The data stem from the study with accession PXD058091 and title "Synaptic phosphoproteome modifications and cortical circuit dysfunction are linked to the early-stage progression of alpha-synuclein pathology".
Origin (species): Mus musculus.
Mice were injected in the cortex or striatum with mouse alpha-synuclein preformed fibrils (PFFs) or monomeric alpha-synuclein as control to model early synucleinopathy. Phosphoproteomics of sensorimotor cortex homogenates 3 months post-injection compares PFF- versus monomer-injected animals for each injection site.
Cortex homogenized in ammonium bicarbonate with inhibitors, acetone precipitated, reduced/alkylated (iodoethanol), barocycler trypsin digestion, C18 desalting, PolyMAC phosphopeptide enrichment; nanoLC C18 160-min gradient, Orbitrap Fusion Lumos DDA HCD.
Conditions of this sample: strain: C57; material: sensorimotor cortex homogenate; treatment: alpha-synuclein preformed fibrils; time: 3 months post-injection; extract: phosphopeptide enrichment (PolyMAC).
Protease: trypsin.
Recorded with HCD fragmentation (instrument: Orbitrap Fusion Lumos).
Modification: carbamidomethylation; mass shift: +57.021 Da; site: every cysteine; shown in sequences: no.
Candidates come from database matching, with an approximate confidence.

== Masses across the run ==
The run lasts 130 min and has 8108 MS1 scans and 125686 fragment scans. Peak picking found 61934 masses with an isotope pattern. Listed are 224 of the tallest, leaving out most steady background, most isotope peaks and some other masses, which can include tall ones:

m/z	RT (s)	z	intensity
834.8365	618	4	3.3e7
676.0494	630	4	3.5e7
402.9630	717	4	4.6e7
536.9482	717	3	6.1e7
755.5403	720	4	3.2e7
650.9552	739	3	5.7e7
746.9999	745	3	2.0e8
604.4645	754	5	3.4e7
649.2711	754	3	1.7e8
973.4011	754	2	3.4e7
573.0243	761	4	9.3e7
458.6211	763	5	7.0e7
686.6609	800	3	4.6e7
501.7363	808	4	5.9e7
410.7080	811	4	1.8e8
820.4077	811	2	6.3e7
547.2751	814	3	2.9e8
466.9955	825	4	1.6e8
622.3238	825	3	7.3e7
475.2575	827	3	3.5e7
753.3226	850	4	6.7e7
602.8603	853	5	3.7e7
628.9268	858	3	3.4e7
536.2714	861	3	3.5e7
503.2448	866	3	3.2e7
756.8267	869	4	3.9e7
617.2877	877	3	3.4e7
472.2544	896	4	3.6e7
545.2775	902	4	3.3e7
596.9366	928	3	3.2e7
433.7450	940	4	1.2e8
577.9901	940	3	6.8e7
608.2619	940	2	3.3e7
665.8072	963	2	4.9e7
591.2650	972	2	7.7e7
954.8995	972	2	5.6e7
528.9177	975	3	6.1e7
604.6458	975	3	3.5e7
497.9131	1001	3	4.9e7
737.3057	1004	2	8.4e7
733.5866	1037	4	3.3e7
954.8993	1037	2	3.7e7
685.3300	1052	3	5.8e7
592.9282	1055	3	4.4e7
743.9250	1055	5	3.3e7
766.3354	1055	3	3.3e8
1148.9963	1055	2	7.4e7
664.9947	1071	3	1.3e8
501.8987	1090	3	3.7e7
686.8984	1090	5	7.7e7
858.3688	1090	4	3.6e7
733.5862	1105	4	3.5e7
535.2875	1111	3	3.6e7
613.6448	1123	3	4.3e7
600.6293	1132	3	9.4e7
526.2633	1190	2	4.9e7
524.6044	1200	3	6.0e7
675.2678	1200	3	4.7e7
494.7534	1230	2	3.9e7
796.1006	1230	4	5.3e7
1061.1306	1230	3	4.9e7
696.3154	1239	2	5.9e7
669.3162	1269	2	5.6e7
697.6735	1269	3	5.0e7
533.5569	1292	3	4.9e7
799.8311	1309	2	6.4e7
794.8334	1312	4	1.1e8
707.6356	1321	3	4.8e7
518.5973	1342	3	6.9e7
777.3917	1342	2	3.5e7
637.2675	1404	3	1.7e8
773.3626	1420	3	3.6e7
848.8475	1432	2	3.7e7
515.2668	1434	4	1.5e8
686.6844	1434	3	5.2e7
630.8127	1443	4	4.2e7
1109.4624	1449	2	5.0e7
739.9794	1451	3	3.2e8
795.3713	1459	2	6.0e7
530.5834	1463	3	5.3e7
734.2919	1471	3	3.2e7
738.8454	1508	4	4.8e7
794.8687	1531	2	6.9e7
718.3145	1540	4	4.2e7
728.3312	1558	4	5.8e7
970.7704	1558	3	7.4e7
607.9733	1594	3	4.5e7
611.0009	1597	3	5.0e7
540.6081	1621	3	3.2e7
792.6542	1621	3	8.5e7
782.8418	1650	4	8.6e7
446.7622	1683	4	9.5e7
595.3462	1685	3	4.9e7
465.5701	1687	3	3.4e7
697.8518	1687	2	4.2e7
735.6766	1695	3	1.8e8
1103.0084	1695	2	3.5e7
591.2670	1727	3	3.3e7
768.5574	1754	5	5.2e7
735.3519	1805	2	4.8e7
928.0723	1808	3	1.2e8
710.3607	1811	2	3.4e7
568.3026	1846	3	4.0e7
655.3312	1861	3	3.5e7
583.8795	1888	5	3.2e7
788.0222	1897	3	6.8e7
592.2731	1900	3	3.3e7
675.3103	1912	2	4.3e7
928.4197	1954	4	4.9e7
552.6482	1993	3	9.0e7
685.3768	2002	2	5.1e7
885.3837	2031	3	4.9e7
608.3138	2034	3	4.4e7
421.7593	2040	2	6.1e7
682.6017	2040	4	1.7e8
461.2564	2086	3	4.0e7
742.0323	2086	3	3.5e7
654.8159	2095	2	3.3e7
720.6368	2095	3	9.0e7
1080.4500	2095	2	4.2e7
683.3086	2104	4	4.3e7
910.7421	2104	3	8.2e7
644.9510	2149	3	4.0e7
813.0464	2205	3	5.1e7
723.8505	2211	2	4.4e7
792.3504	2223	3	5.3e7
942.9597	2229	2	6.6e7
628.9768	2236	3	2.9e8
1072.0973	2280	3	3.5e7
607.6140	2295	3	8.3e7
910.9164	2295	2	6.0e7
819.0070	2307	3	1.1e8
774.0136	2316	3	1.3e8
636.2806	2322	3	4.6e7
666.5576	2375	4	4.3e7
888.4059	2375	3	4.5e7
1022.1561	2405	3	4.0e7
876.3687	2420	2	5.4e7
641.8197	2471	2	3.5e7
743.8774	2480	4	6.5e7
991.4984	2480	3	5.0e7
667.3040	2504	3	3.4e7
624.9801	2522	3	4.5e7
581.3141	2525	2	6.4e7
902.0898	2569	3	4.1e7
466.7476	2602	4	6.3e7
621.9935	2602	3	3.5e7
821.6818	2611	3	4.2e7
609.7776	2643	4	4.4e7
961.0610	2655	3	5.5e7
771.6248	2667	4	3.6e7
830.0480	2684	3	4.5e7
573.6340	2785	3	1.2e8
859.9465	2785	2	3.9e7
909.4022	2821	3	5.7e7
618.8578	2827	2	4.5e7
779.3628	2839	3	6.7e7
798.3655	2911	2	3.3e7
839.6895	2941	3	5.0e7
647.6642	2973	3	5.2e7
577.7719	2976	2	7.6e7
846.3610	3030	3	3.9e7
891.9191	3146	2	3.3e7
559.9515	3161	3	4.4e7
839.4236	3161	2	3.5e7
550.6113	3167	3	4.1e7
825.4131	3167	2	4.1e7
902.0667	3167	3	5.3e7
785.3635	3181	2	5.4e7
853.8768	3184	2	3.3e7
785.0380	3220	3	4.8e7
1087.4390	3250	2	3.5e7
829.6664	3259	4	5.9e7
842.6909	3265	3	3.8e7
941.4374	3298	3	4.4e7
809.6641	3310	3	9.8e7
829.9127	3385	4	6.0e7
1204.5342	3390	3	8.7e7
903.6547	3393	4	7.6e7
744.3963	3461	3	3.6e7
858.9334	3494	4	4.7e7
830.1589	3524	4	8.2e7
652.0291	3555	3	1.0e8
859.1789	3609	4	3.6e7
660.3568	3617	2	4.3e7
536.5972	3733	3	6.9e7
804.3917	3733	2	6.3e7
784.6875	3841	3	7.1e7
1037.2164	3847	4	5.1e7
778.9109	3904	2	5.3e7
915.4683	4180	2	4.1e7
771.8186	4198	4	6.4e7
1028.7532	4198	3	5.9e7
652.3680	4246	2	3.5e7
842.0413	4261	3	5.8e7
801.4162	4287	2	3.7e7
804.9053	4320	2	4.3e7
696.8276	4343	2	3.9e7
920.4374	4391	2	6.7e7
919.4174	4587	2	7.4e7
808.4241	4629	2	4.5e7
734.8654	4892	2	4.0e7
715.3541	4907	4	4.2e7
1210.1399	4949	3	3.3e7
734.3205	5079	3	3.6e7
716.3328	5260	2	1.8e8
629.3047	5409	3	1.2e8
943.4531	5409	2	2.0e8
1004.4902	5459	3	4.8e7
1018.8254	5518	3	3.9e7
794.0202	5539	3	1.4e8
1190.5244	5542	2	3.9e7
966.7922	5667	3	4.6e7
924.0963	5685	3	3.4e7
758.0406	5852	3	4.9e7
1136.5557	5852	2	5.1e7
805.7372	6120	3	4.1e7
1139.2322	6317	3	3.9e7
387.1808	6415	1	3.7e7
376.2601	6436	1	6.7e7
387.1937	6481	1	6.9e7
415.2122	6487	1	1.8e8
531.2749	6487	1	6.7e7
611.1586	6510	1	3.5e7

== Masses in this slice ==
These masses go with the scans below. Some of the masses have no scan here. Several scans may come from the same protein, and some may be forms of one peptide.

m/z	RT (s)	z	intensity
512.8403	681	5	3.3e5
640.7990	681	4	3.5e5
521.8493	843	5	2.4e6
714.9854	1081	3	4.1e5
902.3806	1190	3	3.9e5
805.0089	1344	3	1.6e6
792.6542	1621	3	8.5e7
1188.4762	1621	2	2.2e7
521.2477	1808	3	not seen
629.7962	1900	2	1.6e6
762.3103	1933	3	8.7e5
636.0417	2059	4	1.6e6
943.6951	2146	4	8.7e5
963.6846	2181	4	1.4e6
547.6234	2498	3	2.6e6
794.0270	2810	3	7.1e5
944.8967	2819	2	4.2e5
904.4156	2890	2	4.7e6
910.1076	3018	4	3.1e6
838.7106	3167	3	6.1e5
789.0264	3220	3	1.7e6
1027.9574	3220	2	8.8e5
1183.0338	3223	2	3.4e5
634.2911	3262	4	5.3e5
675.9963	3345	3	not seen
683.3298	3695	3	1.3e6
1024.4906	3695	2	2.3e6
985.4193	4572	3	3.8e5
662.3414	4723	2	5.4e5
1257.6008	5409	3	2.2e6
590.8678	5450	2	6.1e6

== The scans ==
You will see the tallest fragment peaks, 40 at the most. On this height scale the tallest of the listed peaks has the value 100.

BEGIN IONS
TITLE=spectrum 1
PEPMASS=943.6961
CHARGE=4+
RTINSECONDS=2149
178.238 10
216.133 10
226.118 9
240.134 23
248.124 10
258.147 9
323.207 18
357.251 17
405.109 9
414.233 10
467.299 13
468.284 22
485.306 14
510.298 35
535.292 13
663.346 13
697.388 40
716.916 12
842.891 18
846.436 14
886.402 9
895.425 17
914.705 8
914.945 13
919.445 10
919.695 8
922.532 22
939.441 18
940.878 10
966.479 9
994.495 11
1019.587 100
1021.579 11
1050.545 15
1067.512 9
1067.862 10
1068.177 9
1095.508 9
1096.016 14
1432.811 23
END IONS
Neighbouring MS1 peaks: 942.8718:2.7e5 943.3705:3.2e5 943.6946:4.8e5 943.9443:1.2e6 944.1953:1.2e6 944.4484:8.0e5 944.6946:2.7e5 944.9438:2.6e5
What each peak is: 216.133 [internal-SK]; 226.118 [internal-QP]; 323.207 [internal-KPP]; 357.251 [y3]; 405.109 [internal-EDC]; 414.233 [internal-PTSK]; 467.299 [y4-H2O]; 468.284 [y4-NH3]; 485.306 [y4]; 510.298 [y9^2]; 663.346 [internal-PPKPDQ]; 697.388 [y6]; 716.916 [y13^2]; 922.532 [y8]; 939.441 [prec-NH3^4]; 966.479 [y17^2]; 1019.587 [y9]; 1095.508 [y19^2]; 1096.016 [y19^2 M+1]; 1432.811 [y13]
Suggested sequence: ESEKS[+79.9663]LENETLNKEEDCHSPTSKPPKPDQPLK
Posterior probability: 40%
Lower-ranked matches: ES[+79.9663]EKSLENETLNKEEDCHSPTSKPPKPDQPLK, probability 25%; ESEKSLENET[+79.9663]LNKEEDCHSPTSKPPKPDQPLK, probability 15%; ESEKSLENETLNKEEDCHS[+79.9663]PTSKPPKPDQPLK, probability 10%
These differ only in where the modification sits.
Source protein: Eukaryotic translation initiation factor 4B (Eif4b, Q8BGD9)

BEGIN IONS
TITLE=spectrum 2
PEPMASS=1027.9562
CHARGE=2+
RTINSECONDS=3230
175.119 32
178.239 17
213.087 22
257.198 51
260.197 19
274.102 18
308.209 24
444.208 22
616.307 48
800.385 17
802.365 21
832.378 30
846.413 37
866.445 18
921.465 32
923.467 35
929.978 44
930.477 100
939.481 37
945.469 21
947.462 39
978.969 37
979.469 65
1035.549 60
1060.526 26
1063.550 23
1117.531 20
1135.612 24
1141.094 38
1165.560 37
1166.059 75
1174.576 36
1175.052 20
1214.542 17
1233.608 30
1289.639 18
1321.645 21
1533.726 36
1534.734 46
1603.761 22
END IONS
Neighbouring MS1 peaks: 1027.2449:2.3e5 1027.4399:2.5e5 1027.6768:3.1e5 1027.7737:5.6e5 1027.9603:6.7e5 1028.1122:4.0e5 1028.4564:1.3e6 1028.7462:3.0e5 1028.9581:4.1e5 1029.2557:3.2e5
What each peak is: 257.198 [b2]; 260.197 [y2]; 846.413 [y8-H3PO4]; 947.462 [y9-H3PO4]; 978.969 [prec-H3PO4^2]; 979.469 [prec-H3PO4^2 M+1]; 1060.526 [y10-H3PO4]; 1174.576 [y11-H3PO4]; 1321.645 [y12-H3PO4]; 1533.726 [y14-H3PO4]; 1534.734 [y14-H3PO4 M+1]
Suggested sequence: KKS[+79.9663]PDFNLTGSQS[+79.9663]NMLK
Posterior probability: 60%
Lower-ranked matches: KKS[+79.9663]PDFNLTGS[+79.9663]QSNMLK, probability 35%
These differ only in where the modification sits.
Source protein: Glutamate receptor ionotropic, NMDA 2A (Grin2a, P35436)

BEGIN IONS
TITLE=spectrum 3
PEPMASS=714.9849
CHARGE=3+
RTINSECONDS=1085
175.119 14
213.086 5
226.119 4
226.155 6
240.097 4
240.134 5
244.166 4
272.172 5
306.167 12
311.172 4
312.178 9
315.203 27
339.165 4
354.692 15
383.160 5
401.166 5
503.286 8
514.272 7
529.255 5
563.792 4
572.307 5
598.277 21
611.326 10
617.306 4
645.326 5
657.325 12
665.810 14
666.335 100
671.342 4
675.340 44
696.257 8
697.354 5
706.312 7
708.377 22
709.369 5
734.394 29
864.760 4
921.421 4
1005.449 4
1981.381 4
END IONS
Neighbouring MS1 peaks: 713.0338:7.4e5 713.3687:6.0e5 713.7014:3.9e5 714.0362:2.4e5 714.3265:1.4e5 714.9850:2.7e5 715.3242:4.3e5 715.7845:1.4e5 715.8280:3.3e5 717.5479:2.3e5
What each peak is: 175.119 [y1]; 306.167 [y6^2]; 354.692 [y7^2]; 514.272 [y5]; 611.326 [y6]; 708.377 [y7]; 1005.449 [y19-H2O^2]
Suggested sequence: DSTEAPKPESS[+79.9663]PEPPPGQGR
Posterior probability: 40%
Lower-ranked matches: DSTEAPKPES[+79.9663]SPEPPPGQGR, probability 15%
These differ only in where the modification sits.
Source protein: Integrator complex subunit 1 (Ints1, Q6P4S8), if the peptide is right

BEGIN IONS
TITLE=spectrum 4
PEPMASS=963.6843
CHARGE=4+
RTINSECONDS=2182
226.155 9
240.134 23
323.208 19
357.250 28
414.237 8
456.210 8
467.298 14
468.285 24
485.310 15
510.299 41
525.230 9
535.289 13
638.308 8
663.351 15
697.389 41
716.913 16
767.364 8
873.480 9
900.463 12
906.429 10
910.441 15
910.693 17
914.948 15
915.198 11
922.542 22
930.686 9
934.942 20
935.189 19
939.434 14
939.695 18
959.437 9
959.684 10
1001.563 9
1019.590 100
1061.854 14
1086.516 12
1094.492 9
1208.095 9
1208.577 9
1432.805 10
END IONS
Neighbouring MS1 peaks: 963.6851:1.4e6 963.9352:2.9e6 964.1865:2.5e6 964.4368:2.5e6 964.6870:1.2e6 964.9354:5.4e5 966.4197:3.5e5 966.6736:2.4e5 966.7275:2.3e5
What each peak is: 226.155 [internal-KP]; 323.208 [internal-KPP]; 357.250 [y3]; 414.237 [internal-PTSK]; 456.210 [b4-H3PO4]; 467.298 [y4-H2O]; 468.285 [y4-NH3]; 485.310 [y4]; 510.299 [y9^2]; 535.289 [internal-PPKPD]; 663.351 [internal-PPKPDQ]; 697.389 [y6]; 716.913 [y13^2]; 922.542 [y8]; 959.437 [prec-NH3^4]; 959.684 [prec-NH3^4 M+1]; 1019.590 [y9]; 1086.516 [y19-H3PO4^2]
Suggested sequence: ES[+79.9663]EKSLENETLNKEEDCHS[+79.9663]PTSKPPKPDQPLK
Posterior probability: 35%
Lower-ranked matches: ESEKS[+79.9663]LENETLNKEEDCHS[+79.9663]PTSKPPKPDQPLK, probability 30%; ESEKSLENET[+79.9663]LNKEEDCHS[+79.9663]PTSKPPKPDQPLK, probability 10%
These differ only in where the modification sits.
Source protein: Eukaryotic translation initiation factor 4B (Eif4b, Q8BGD9), if the peptide is right

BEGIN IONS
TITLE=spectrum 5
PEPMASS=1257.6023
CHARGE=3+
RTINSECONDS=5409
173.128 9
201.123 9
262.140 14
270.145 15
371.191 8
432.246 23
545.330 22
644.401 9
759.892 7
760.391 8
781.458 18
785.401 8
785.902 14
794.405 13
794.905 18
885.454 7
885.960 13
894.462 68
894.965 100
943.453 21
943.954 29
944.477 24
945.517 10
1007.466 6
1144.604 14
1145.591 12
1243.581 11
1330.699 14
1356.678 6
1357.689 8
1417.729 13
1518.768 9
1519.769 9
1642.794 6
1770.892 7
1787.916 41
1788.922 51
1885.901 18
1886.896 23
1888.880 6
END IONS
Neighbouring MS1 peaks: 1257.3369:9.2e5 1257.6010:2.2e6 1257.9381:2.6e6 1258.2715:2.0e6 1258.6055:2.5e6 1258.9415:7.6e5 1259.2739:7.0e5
What each peak is: -
Suggested sequence: none found

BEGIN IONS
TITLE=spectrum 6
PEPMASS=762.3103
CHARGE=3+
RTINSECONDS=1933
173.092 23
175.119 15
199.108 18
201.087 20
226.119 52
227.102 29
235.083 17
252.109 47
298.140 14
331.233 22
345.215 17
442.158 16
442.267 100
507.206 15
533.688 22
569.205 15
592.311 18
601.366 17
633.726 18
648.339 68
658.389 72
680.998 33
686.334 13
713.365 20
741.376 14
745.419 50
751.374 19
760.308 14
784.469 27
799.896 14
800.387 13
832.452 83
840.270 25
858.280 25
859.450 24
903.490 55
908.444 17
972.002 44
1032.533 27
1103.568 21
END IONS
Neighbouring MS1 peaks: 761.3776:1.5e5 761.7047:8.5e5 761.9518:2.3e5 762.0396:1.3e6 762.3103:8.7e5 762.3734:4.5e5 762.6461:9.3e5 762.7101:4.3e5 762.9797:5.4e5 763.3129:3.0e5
What each peak is: 235.083 [b2-NH3]; 252.109 [b2]; 298.140 [internal-PEA]; 331.233 [y3]; 601.366 [y7]; 658.389 [y8]; 745.419 [y9]; 832.452 [y10]; 858.280 [b8-H3PO4]; 903.490 [y11]; 1032.533 [y12]; 1103.568 [y13]
Suggested sequence: NHPGS[+79.9663]DTS[+79.9663]PEAEASSGGGGVALK
Posterior probability: 50%
Lower-ranked matches: NHPGSDT[+79.9663]S[+79.9663]PEAEASSGGGGVALK, probability 30%; NHPGS[+79.9663]DT[+79.9663]SPEAEASSGGGGVALK, probability 10%
These differ only in where the modification sits.
Source protein: Large neutral amino acids transporter small subunit 2 (Slc7a8, Q9QXW9)

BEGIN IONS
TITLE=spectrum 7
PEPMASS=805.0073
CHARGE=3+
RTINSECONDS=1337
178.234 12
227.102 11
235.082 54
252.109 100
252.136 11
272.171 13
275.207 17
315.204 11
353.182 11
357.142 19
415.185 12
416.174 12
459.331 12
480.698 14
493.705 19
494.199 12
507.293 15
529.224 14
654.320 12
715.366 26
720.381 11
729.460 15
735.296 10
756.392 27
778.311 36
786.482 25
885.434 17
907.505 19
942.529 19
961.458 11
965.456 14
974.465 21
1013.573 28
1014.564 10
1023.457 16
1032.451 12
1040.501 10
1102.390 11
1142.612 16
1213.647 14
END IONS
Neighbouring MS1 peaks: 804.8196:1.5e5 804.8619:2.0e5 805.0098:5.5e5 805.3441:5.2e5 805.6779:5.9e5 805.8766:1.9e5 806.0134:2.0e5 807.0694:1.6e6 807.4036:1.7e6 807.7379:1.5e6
What each peak is: 227.102 [internal-PE]; 235.082 [b2-NH3]; 252.109 [b2]; 275.207 [y2]; 357.142 [internal-PGSD]; 459.331 [y4]; 507.293 [y12-H3PO4^2]; 720.381 [y16-H3PO4^2]; 729.460 [y8]; 778.311 [b8-H3PO4]; 786.482 [y9]; 942.529 [y11-H3PO4]; 1013.573 [y12-H3PO4]; 1102.390 [b10]; 1142.612 [y13-H3PO4]; 1213.647 [y14-H3PO4]
Suggested sequence: NHPGSDTS[+79.9663]PEAEASS[+79.9663]GGGGVALKK
Posterior probability: 40%
Lower-ranked matches: NHPGSDTS[+79.9663]PEAEAS[+79.9663]SGGGGVALKK, probability 30%; NHPGS[+79.9663]DTSPEAEASS[+79.9663]GGGGVALKK, probability 5%; NHPGS[+79.9663]DTSPEAEAS[+79.9663]SGGGGVALKK, probability 5%
These differ only in where the modification sits.
Source protein: Large neutral amino acids transporter small subunit 2 (Slc7a8, Q9QXW9)

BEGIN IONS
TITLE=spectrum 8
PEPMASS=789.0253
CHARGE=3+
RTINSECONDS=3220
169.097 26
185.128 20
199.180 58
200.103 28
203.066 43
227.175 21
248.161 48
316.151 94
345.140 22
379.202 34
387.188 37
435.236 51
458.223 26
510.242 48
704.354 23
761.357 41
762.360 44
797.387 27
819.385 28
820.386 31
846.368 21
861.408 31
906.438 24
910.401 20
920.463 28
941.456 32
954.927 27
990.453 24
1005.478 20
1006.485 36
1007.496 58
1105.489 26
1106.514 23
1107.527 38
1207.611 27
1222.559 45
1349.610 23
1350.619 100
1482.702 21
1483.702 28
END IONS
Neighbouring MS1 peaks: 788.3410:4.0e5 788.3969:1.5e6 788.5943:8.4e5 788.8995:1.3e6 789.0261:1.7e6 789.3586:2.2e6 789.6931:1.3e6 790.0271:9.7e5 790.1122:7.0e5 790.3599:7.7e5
What each peak is: 203.066 [b2]; 248.161 [y2]; 316.151 [b3]; 379.202 [y3]; 387.188 [b4]; 458.223 [b5]; 510.242 [y4]; 846.368 [y15-NH3^2]; 910.401 [y16-NH3^2]; 920.463 [y8-H3PO4]; 1007.496 [y9-H3PO4]; 1105.489 [y9]; 1207.611 [y11-H3PO4]; 1482.702 [y14-H3PO4]; 1483.702 [y14-H3PO4 M+1]
Suggested sequence: SDIAAAQQSGMSLSNS[+79.9663]KVMMTK
Posterior probability: 95%
Source protein: Septin 8 (Septin8, B1AQZ0)

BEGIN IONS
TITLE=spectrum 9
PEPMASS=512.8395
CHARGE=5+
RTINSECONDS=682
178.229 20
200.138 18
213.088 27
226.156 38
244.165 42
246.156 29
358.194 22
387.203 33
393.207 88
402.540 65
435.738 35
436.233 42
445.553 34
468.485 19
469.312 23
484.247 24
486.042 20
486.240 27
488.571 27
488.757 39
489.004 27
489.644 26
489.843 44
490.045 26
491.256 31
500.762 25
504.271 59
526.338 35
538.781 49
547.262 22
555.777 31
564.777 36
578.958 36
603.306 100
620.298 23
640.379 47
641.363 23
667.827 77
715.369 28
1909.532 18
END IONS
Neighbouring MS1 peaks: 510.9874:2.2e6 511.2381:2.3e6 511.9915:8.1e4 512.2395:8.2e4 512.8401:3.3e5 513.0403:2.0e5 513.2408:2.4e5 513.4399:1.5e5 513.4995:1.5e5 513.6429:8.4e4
What each peak is: 226.156 [y2-H2O]; 244.165 [y2]; 435.738 [y8^2]; 469.312 [y4]; 491.256 [y9-H2O^2]; 504.271 [b9^2]; 526.338 [y5]; 538.781 [b10-H3PO4^2]; 555.777 [y10-H2O^2]; 564.777 [y10^2]; 603.306 [b11-H3PO4^2]; 620.298 [y11-H2O^2]; 640.379 [y6]; 667.827 [b12-H3PO4^2]
Suggested sequence: RRPPKGEEGS[+79.9663]EEEETENGPKPK
Posterior probability: 90%
Source protein: RNA polymerase-associated protein CTR9 homolog (Ctr9, Q62018)

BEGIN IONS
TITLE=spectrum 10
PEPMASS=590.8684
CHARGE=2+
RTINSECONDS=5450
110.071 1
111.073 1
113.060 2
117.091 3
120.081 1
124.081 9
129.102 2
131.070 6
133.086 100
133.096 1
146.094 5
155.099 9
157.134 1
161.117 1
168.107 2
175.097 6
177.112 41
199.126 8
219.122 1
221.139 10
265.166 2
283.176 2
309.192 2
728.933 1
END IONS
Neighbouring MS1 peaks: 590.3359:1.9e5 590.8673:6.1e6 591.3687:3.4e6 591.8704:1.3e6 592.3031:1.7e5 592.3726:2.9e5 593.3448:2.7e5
What each peak is: 129.102 [y1-H2O]
Suggested sequence: KKRPKPGGAGGK
Posterior probability: 60%
Source protein: BUD13 homolog (Bud13, Q8R149), if the peptide is right

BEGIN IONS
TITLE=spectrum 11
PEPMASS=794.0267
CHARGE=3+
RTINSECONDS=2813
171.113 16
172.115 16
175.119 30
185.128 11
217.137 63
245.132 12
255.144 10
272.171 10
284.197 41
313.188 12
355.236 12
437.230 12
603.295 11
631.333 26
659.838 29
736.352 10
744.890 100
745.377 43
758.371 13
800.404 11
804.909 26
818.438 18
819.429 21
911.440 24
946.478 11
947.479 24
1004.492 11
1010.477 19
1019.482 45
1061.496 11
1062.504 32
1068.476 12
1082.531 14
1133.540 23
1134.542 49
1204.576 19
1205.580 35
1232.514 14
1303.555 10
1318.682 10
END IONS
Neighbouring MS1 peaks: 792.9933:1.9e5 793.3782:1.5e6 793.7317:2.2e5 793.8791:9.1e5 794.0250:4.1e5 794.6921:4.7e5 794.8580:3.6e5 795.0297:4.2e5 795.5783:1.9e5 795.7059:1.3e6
What each peak is: 175.119 [y1]; 217.137 [a2]; 245.132 [b2]; 255.144 [y2-NH3]; 272.171 [y2]; 800.404 [y7]; 804.909 [y14^2]; 911.440 [y8-NH3]; 1019.482 [y19-H3PO4^2]; 1068.476 [y19^2]; 1082.531 [y10]
Suggested sequence: MISEGSS[+79.9663]PIRCPGQCLSPAPR
Posterior probability: 65%
Lower-ranked matches: MISEGS[+79.9663]SPIRCPGQCLSPAPR, probability 15%; MIS[+79.9663]EGSSPIRCPGQCLSPAPR, probability 10%
These differ only in where the modification sits.
Source protein: C-Jun-amino-terminal kinase-interacting protein 2 (Mapk8ip2, Q9ERE9)

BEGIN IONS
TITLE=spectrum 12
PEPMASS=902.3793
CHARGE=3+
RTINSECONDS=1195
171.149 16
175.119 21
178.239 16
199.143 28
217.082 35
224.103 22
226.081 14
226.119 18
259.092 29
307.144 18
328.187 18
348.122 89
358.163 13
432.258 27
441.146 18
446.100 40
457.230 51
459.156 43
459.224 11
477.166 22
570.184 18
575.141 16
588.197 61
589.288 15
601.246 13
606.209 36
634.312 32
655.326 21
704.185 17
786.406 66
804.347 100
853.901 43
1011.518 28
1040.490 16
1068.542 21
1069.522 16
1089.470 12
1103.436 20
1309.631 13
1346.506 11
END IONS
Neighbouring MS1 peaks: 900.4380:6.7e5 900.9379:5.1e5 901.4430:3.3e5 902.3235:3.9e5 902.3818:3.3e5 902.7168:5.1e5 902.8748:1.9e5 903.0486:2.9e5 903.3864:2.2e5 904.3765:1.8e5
What each peak is: 175.119 [y1]; 432.258 [y3]; 655.326 [y14^2]; 786.406 [y7]; 1011.518 [y10]; 1040.490 [y24^2]; 1068.542 [y11]; 1309.631 [y14]
Suggested sequence: S[+79.9663]CSGPGPGSSSGSGPGPGSGPGAPAADKER
Posterior probability: 30%
Lower-ranked matches: SCS[+79.9663]GPGPGSSSGSGPGPGSGPGAPAADKER, probability 20%
These differ only in where the modification sits.
Source protein: Ankyrin repeat- and BTB/POZ domain-containing protein 3 (Abtb3, Q6GQW0), if the peptide is right

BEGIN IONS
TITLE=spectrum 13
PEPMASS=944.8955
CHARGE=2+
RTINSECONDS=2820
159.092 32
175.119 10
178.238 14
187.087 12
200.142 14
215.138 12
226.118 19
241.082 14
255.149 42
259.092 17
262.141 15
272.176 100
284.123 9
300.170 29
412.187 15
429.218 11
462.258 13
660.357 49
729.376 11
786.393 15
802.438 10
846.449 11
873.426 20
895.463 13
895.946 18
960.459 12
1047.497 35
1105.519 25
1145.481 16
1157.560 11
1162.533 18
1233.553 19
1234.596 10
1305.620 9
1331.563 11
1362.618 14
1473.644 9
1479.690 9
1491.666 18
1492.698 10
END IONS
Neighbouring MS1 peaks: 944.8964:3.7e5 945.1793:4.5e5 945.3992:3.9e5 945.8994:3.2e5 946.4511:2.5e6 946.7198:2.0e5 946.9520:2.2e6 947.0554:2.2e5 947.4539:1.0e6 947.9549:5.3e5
What each peak is: 159.092 [imm W]; 241.082 [internal-EE-H2O]; 259.092 [internal-EE]; 262.141 [y2]; 272.176 [a2]; 300.170 [b2]; 429.218 [b3]; 462.258 [y4]; 660.357 [y6]; 729.376 [y7-H3PO4]; 786.393 [y8-H3PO4]; 873.426 [y9-H3PO4]; 960.459 [y10-H3PO4]; 1047.497 [y11-H3PO4]; 1145.481 [y11]; 1162.533 [y12-H3PO4]; 1233.553 [y13-H3PO4]; 1331.563 [y13]; 1362.618 [y14-H3PO4]; 1491.666 [y15-H3PO4]
Suggested sequence: WLEEADSSSGS[+79.9663]PTSIDK
Posterior probability: 95%
Source protein: POU domain, class 3, transcription factor 2 (Pou3f2, P31360)

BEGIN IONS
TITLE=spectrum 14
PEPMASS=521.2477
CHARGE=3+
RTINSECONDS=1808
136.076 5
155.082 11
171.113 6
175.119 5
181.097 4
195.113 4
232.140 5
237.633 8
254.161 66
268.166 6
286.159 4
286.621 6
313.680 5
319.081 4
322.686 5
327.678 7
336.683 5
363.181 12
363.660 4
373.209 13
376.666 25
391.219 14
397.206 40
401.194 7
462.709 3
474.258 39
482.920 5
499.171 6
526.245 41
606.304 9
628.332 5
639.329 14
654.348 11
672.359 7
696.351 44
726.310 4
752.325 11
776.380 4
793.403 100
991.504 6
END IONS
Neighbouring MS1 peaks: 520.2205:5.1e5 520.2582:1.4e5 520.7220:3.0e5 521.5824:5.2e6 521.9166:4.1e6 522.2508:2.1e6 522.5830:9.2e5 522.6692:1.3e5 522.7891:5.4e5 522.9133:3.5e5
What each peak is: -
Suggested sequence: no peptide assigned

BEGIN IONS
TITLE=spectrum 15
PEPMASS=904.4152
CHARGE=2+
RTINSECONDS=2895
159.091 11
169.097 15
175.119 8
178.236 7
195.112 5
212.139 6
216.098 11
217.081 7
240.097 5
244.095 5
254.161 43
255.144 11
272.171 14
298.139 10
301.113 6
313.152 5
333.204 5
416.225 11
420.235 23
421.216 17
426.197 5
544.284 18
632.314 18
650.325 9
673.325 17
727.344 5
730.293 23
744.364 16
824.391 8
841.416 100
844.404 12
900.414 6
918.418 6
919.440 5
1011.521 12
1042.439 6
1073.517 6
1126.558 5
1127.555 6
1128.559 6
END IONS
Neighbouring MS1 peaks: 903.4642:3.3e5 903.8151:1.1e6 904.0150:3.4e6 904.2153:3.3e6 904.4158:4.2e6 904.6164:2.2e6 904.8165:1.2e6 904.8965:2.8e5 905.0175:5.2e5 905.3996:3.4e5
What each peak is: 175.119 [y1]; 216.098 [b3]; 254.161 [y2-H2O]; 255.144 [y2-NH3]; 272.171 [y2]; 744.364 [y7]
Suggested sequence: SGASCPSSKNSSPNSSPR selected as M+1
Posterior probability: 80%
Source protein: Ubiquitin carboxyl-terminal hydrolase 32 (Usp32, F8VPZ3), if the peptide is right

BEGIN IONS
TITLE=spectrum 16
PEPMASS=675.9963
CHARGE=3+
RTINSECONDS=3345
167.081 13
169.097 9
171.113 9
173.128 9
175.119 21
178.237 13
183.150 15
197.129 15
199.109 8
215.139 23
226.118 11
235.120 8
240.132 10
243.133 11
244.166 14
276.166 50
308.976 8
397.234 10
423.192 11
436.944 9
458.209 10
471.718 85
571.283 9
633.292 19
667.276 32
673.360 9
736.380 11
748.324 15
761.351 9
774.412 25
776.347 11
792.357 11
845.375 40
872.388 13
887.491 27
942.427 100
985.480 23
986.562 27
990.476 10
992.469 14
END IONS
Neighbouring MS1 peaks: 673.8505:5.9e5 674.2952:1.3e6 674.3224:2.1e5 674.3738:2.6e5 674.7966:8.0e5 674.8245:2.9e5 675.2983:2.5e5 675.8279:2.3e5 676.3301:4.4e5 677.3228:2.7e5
What each peak is: 175.119 [y1]; 197.129 [internal-VP]; 276.166 [y2]; 423.192 [y7^2]; 471.718 [y8^2]; 633.292 [y5]; 748.324 [y6]; 774.412 [b7-H3PO4]; 845.375 [y7]; 872.388 [b7]; 887.491 [b8-H3PO4]; 942.427 [y8]; 985.480 [b8]; 986.562 [b9-H3PO4]
Suggested sequence: KYLT[+79.9663]ASQLVPPDNQDTR
Posterior probability: 55%
Lower-ranked matches: KYLTAS[+79.9663]QLVPPDNQDTR, probability 45%
These differ only in where the modification sits.
Source protein: Phosphatidylinositol 4-kinase alpha (Pi4ka, E9Q3L2)

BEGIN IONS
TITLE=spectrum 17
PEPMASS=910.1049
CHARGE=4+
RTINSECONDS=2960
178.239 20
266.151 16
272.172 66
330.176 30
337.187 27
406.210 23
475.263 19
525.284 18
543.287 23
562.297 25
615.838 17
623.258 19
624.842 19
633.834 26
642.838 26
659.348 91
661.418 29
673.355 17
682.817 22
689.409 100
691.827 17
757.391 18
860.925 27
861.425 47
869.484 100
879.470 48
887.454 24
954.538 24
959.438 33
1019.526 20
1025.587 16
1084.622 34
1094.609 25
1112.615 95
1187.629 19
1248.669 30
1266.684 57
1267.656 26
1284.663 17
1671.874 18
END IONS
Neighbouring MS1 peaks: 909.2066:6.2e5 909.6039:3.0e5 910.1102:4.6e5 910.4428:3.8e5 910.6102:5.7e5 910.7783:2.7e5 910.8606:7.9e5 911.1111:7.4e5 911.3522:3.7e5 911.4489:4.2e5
What each peak is: -
Suggested sequence: no peptide assigned

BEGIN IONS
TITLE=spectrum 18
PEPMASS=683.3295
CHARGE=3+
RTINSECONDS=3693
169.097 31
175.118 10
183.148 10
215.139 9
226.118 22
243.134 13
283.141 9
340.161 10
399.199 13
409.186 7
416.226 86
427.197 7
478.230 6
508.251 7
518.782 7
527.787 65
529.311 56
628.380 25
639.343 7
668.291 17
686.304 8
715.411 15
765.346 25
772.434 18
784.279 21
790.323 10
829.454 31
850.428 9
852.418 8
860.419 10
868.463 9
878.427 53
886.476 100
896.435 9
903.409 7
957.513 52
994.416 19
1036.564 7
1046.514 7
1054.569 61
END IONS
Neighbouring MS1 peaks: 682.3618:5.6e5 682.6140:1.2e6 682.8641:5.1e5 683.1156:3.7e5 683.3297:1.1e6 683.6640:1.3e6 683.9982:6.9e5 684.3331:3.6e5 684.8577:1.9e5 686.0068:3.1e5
What each peak is: 169.097 [internal-PA]; 175.118 [y1]; 215.139 [a2]; 226.118 [internal-PAG]; 243.134 [b2]; 283.141 [internal-PAGG]; 340.161 [internal-PAGGG]; 399.199 [y4-NH3]; 416.226 [y4]; 427.197 [internal-PAGGGS]; 518.782 [y12-H2O^2]; 527.787 [y12^2]; 529.311 [y5]; 628.380 [y6]; 686.304 [b7-H3PO4]; 715.411 [y7]; 772.434 [y8]; 784.279 [b7]; 829.454 [y9]; 868.463 [y10-H2O]; 886.476 [y10]; 896.435 [b9-H3PO4]; 957.513 [y11]; 994.416 [b9]; 1036.564 [y12-H2O]; 1054.569 [y12]
Suggested sequence: LEAS[+79.9663]TSDPLPAGGGSVLPGSR
Posterior probability: 45%
Lower-ranked matches: LEASTS[+79.9663]DPLPAGGGSVLPGSR, probability 30%; LEAST[+79.9663]SDPLPAGGGSVLPGSR, probability 25%
These differ only in where the modification sits.
Source protein: PH and SEC7 domain-containing protein 1 (Psd, Q5DTT2)

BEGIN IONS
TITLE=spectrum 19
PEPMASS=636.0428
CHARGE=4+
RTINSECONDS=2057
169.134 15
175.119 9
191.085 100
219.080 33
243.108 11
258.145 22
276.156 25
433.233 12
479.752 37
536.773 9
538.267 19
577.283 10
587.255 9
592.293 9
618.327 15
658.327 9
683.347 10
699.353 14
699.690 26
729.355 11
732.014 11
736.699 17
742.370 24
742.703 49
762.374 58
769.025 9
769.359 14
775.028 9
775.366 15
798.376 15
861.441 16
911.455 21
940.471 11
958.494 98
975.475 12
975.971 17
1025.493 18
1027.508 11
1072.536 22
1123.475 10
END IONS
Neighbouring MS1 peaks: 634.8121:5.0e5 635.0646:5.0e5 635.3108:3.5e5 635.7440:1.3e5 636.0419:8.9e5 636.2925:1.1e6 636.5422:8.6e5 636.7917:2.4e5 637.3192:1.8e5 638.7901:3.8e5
What each peak is: 191.085 [a2]; 219.080 [b2]; 243.108 [internal-NQ]; 258.145 [y2-H2O]; 276.156 [y2]; 479.752 [y8^2]; 536.773 [y9^2]; 592.293 [y10-NH3^2]; 683.347 [internal-PVSQRD]; 732.014 [y18^3]; 762.374 [y6]; 775.028 [y19^3]; 775.366 [y19^3 M+1]; 861.441 [y7]; 958.494 [y8]; 1072.536 [y9]
Suggested sequence: SMESLRQDS[+79.9663]LNQNPVSQRDEK
Posterior probability: 50%
Lower-ranked matches: SMES[+79.9663]LRQDSLNQNPVSQRDEK, probability 35%
These differ only in where the modification sits.
Source protein: Glutamate receptor ionotropic, NMDA 2A (Grin2a, P35436)

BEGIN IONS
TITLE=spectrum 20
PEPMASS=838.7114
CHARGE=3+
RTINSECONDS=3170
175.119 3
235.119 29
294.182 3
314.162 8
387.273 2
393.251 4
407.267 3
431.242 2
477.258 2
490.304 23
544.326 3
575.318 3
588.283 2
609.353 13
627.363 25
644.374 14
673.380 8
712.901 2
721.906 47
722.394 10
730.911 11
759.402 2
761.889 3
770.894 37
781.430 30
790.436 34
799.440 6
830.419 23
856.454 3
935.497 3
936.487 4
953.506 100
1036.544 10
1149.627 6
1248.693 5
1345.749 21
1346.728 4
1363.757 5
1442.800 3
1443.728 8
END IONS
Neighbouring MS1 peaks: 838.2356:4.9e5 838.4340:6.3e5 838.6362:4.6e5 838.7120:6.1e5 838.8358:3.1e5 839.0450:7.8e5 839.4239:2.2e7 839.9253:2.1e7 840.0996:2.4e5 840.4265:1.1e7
What each peak is: 175.119 [y1]
Suggested sequence: CPSDPYKHSLPSQAVNDS[+79.9663]YLR
Posterior probability: 30%
Lower-ranked matches: CPSDPYKHSLPS[+79.9663]QAVNDSYLR, probability 10%; CPSDPYKHS[+79.9663]LPSQAVNDSYLR, probability 10%
These differ only in where the modification sits.
Source protein: Glutamate receptor ionotropic, NMDA 2A (Grin2a, P35436), if the peptide is right

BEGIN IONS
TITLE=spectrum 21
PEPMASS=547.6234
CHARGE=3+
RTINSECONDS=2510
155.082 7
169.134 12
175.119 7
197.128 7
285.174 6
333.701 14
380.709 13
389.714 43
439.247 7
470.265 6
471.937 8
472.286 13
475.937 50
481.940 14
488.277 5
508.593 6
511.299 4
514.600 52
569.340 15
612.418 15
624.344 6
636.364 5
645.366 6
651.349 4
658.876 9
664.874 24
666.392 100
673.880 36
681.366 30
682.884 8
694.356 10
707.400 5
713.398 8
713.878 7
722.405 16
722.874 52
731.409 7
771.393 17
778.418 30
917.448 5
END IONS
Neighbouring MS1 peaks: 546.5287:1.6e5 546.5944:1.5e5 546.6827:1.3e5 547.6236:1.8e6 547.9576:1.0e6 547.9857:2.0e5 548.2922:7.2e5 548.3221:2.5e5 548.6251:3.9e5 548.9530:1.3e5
What each peak is: 155.082 [internal-PG]; 169.134 [a2]; 175.119 [y1]; 197.128 [b2]; 285.174 [y5^2]; 333.701 [y6^2]; 439.247 [b9-H3PO4^2]; 472.286 [y4]; 511.299 [internal-PGSLR]; 514.600 [y14^3]; 569.340 [y5]; 645.366 [y12-H3PO4^2]; 666.392 [y6]; 673.880 [y13-H3PO4^2]; 694.356 [y12^2]; 722.405 [y14-H3PO4^2]; 722.874 [y13^2]; 771.393 [y14^2]
Suggested sequence: VPGSLRPST[+79.9663]PPPLSR
Posterior probability: 55%
Lower-ranked matches: VPGSLRPS[+79.9663]TPPPLSR, probability 35%; VPGS[+79.9663]LRPSTPPPLSR, probability 5%
These differ only in where the modification sits.
Source protein: Isoform 3 of Triple functional domain protein (Trio, Q0KL02-3) (or a close relative)

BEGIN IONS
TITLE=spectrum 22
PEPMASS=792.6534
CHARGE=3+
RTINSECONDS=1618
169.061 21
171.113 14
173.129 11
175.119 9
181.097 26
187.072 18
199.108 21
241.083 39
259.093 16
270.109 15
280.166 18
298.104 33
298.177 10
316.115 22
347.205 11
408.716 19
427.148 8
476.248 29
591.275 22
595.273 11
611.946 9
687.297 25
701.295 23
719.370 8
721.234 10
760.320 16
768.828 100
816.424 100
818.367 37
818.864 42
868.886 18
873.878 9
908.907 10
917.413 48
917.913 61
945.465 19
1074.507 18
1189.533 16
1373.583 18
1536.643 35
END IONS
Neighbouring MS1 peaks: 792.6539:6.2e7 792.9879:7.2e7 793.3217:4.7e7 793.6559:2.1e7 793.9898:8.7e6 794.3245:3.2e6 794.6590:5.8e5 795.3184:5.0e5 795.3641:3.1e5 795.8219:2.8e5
What each peak is: 169.061 [b2-H2O]; 171.113 [internal-PT-CO]; 175.119 [y1]; 181.097 [internal-PT-H2O]; 187.072 [b2]; 199.108 [internal-PT]; 241.083 [internal-EE-H2O]; 259.093 [internal-EE]; 280.166 [internal-PTV-H2O]; 298.104 [b3-H2O]; 298.177 [internal-PTV]; 316.115 [b3]; 347.205 [y3]; 408.716 [y7^2]; 427.148 [b4-H2O]; 476.248 [y4]; 591.275 [y5]; 595.273 [y10^2]; 687.297 [y12-H3PO4^2]; 719.370 [y6]; 768.828 [y13-H3PO4^2]; 816.424 [y7]; 818.367 [y14-H3PO4^2]; 818.864 [y14-H3PO4^2 M+1]; 868.886 [y15-H3PO4^2]; 917.413 [y16-H3PO4^2]; 917.913 [y16-H3PO4^2 M+1]; 945.465 [y8]; 1074.507 [y9]; 1189.533 [y10]; 1373.583 [y12-H3PO4]; 1536.643 [y13-H3PO4]
Suggested sequence: EGEEPTVYS[+79.9663]DDEEPKDETAR
Posterior probability: 99%
Source protein: Membrane-associated progesterone receptor component 1 (Pgrmc1, O55022)

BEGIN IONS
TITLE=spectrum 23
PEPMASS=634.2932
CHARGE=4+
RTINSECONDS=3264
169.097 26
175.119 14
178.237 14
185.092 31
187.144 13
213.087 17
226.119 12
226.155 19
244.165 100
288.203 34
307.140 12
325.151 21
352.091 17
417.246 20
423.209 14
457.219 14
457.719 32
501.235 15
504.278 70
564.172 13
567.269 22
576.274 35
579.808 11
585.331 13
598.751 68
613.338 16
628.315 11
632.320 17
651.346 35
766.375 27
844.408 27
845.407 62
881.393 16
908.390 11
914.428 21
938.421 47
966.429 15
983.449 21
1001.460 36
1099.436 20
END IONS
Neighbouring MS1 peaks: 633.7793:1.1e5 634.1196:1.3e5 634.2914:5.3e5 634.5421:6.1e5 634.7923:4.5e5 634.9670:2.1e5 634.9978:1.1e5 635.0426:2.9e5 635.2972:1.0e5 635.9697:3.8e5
What each peak is: 175.119 [y1]; 185.092 [a2]; 213.087 [b2]; 288.203 [y2]; 417.246 [y3]; 504.278 [y4]; 651.346 [y5]; 766.375 [y6]; 881.393 [y7]; 938.421 [y8]
Suggested sequence: DPTLCQHKPLT[+79.9663]PQGDDFSELR
Posterior probability: 70%
Lower-ranked matches: DPT[+79.9663]LCQHKPLTPQGDDFSELR, probability 20%
These differ only in where the modification sits.
Source protein: Ubiquitin carboxyl-terminal hydrolase 32 (Usp32, F8VPZ3)

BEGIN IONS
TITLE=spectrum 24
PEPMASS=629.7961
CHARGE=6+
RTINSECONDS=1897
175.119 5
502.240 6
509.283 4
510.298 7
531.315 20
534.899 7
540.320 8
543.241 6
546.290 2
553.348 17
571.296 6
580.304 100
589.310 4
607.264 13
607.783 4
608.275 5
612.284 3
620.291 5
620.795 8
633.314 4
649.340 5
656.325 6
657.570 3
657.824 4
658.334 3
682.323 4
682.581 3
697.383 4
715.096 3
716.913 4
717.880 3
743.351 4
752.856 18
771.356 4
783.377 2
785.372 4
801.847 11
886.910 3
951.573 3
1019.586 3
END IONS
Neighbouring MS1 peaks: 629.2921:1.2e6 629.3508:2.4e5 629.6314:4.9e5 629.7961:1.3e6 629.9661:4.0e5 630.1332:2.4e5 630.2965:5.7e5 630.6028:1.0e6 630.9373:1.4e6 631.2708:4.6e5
What each peak is: 510.298 [y9^2]; 543.241 [b5-H2O]; 656.325 [b6-H2O]; 697.383 [y6]; 716.913 [y13^2]; 743.351 [b13-H2O^2]; 785.372 [b7-H2O]; 1019.586 [y9]
Suggested sequence: ESEKSLENETLN[+0.9840]KEEDCHS[+79.9663]PTSKPPKPDQPLK selected as M+1
Posterior probability: 15%
Lower-ranked matches: ESEKSLENETLNKEEDCHS[+79.9663]PTSKPPKPDQPLK selected as M+2, probability 15%; ESEKSLEN[+0.9840]ETLNKEEDCHS[+79.9663]PTSKPPKPDQPLK selected as M+1, probability 15%; ESEKS[+79.9663]LENETLNKEEDCHSPTSKPPKPDQPLK selected as M+2, probability 5%
Source protein: Eukaryotic translation initiation factor 4B (Eif4b, Q8BGD9), if the peptide is right

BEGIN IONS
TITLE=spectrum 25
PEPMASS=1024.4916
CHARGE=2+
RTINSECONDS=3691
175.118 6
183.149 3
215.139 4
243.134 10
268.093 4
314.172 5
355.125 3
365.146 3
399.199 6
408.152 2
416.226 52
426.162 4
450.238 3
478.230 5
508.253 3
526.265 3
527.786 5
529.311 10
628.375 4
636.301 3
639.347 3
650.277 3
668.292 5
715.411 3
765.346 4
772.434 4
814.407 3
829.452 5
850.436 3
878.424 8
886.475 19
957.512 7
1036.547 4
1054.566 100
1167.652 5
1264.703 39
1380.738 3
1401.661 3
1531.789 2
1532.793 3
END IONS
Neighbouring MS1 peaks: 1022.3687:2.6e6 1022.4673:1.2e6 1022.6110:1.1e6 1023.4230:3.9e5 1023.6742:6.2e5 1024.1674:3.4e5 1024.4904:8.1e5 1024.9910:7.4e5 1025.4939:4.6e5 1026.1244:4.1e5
What each peak is: 175.118 [y1]; 215.139 [a2]; 243.134 [b2]; 314.172 [b3]; 399.199 [y4-NH3]; 416.226 [y4]; 527.786 [y12^2]; 529.311 [y5]; 628.375 [y6]; 715.411 [y7]; 772.434 [y8]; 829.452 [y9]; 886.475 [y10]; 957.512 [y11]; 1036.547 [y12-H2O]; 1054.566 [y12]; 1167.652 [y13]; 1264.703 [y14]
Suggested sequence: LEASTS[+79.9663]DPLPAGGGSVLPGSR
Posterior probability: 50%
Lower-ranked matches: LEAS[+79.9663]TSDPLPAGGGSVLPGSR, probability 25%; LEAST[+79.9663]SDPLPAGGGSVLPGSR, probability 25%
These differ only in where the modification sits.
Source protein: PH and SEC7 domain-containing protein 1 (Psd, Q5DTT2)

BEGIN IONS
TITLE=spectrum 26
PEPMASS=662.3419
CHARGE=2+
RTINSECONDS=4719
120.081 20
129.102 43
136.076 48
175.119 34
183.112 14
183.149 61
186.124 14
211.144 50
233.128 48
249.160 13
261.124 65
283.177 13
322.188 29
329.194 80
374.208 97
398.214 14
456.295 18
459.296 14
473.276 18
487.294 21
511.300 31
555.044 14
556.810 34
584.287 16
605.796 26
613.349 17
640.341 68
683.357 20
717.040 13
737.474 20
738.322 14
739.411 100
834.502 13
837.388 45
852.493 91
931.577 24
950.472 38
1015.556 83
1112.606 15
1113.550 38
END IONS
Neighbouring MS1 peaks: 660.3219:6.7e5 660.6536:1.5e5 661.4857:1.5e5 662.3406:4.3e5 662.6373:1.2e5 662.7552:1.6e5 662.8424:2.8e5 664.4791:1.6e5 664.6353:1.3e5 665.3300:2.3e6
What each peak is: 136.076 [imm Y]; 175.119 [y1]; 183.149 [a2]; 211.144 [b2]; 233.128 [internal-PY-CO]; 261.124 [internal-PY]; 329.194 [y3]; 374.208 [b3]; 398.214 [y4-H3PO4]; 459.296 [a4]; 473.276 [internal-PYLV]; 487.294 [b4]; 511.300 [y5-H3PO4]; 556.810 [y10-H3PO4^2]; 605.796 [y10^2]; 613.349 [prec-H3PO4^2]; 640.341 [y6-H3PO4]; 738.322 [y6]; 739.411 [y7-H3PO4]; 837.388 [y7]; 852.493 [y8-H3PO4]; 950.472 [y8]; 1015.556 [y9-H3PO4]; 1112.606 [y10-H3PO4]; 1113.550 [y9]
Suggested sequence: LPYLVELS[+79.9663]PGR
Posterior probability: 99%
Source protein: Afadin (Afdn, Q9QZQ1)

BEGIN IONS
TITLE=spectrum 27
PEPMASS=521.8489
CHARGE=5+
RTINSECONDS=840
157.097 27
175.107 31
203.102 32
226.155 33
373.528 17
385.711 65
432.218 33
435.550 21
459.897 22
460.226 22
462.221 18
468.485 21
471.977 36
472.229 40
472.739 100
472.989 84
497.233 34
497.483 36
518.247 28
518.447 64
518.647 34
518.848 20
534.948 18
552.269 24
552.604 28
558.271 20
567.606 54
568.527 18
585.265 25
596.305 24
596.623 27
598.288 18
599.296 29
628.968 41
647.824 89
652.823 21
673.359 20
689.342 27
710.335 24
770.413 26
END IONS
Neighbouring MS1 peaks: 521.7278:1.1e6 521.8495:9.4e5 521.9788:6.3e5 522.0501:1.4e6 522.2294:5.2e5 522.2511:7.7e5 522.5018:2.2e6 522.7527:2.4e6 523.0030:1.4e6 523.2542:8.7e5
What each peak is: -
Suggested sequence: unidentified

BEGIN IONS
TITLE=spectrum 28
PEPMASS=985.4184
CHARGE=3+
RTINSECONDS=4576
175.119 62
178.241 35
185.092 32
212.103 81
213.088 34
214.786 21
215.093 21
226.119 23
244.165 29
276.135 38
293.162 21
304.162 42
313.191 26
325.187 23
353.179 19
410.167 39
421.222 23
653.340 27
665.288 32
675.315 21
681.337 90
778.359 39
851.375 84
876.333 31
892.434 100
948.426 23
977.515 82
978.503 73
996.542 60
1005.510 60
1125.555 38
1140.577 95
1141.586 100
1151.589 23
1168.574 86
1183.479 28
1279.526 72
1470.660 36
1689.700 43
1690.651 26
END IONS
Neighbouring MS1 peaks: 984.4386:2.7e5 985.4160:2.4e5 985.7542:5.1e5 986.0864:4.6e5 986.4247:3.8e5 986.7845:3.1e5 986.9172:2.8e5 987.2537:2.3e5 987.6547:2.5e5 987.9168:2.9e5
What each peak is: 175.119 [y1]; 304.162 [y2]; 325.187 [internal-PNL]; 421.222 [b3]; 653.340 [a5]; 665.288 [y5]; 681.337 [b5]; 851.375 [y6]; 892.434 [b7]; 977.515 [a8]; 1005.510 [b8]; 1140.577 [a9]; 1141.586 [a9 M+1]; 1168.574 [b9]; 1279.526 [y10]
Suggested sequence: RYTPYPNLYPDQS[+79.9663]PSEDWTMEER
Posterior probability: 90%
Source protein: H(+)/Cl(-) exchange transporter 6 (Clcn6, O35454)

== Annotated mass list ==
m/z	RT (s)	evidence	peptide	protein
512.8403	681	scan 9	RRPPKGEEGS[+79.9663]EEEETENGPKPK	Ctr9
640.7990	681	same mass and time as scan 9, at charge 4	RRPPKGEEGS[+79.9663]EEEETENGPKPK	Ctr9
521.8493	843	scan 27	unknown	-
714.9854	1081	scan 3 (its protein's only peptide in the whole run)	DSTEAPKPESS[+79.9663]PEPPPGQGR (only a guess)	Ints1, if the peptide is right (rests on one peptide)
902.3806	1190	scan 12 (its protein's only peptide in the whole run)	S[+79.9663]CSGPGPGSSSGSGPGPGSGPGAPAADKER (only a guess)	Abtb3, if the peptide is right (rests on one peptide)
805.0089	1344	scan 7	NHPGSDTS[+79.9663]PEAEASS[+79.9663]GGGGVALKK (site uncertain)	Slc7a8
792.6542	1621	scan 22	EGEEPTVYS[+79.9663]DDEEPKDETAR	Pgrmc1
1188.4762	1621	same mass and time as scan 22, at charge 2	EGEEPTVYS[+79.9663]DDEEPKDETAR	Pgrmc1
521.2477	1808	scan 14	unknown	-
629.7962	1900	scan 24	ESEKSLENETLN[+0.9840]KEEDCHS[+79.9663]PTSKPPKPDQPLK selected as M+1 (only a guess)	Eif4b, if the peptide is right
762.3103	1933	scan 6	NHPGS[+79.9663]DTS[+79.9663]PEAEASSGGGGVALK (site uncertain)	Slc7a8
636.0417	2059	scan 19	SMESLRQDS[+79.9663]LNQNPVSQRDEK (site uncertain)	Grin2a
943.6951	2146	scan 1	ESEKS[+79.9663]LENETLNKEEDCHSPTSKPPKPDQPLK (site uncertain)	Eif4b
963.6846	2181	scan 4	ES[+79.9663]EKSLENETLNKEEDCHS[+79.9663]PTSKPPKPDQPLK (only a guess)	Eif4b, if the peptide is right
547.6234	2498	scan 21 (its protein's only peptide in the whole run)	VPGSLRPST[+79.9663]PPPLSR (site uncertain)	Trio (or a close relative) (rests on one peptide)
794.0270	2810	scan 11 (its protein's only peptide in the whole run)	MISEGSS[+79.9663]PIRCPGQCLSPAPR (site uncertain)	Mapk8ip2 (rests on one peptide)
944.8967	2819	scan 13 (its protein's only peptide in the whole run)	WLEEADSSSGS[+79.9663]PTSIDK	Pou3f2 (rests on one peptide)
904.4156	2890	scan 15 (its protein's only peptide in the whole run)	SGASCPSSKNSSPNSSPR selected as M+1 (uncertain)	Usp32, if the peptide is right (rests on one peptide)
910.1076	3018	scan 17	unknown	-
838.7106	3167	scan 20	CPSDPYKHSLPSQAVNDS[+79.9663]YLR (only a guess)	Grin2a, if the peptide is right
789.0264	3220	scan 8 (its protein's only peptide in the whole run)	SDIAAAQQSGMSLSNS[+79.9663]KVMMTK	Septin8 (rests on one peptide)
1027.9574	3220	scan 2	KKS[+79.9663]PDFNLTGSQS[+79.9663]NMLK (site uncertain)	Grin2a
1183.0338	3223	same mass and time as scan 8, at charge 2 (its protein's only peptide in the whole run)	SDIAAAQQSGMSLSNS[+79.9663]KVMMTK	Septin8 (rests on one peptide)
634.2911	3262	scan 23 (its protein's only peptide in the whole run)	DPTLCQHKPLT[+79.9663]PQGDDFSELR (site uncertain)	Usp32 (rests on one peptide)
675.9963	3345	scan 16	KYLT[+79.9663]ASQLVPPDNQDTR (site uncertain)	Pi4ka
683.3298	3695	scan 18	LEAS[+79.9663]TSDPLPAGGGSVLPGSR (site uncertain)	Psd
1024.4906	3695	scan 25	LEASTS[+79.9663]DPLPAGGGSVLPGSR (site uncertain)	Psd
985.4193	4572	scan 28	RYTPYPNLYPDQS[+79.9663]PSEDWTMEER	Clcn6
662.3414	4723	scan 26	LPYLVELS[+79.9663]PGR	Afdn
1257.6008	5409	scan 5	unknown	-
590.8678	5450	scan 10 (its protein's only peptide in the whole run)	KKRPKPGGAGGK (uncertain)	Bud13, if the peptide is right (rests on one peptide)

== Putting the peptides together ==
- Scans 2 and 19: 2 peptides of Glutamate receptor ionotropic, NMDA 2A (Grin2a, P35436). These scans cover residues 880-896 and 1017-1037 of its 1464 residues. Scan 20 may belong here too.
- Scans 6 and 7: 2 peptides of Large neutral amino acids transporter small subunit 2 (Slc7a8, Q9QXW9). These scans cover residues 14-37 of its 531 residues.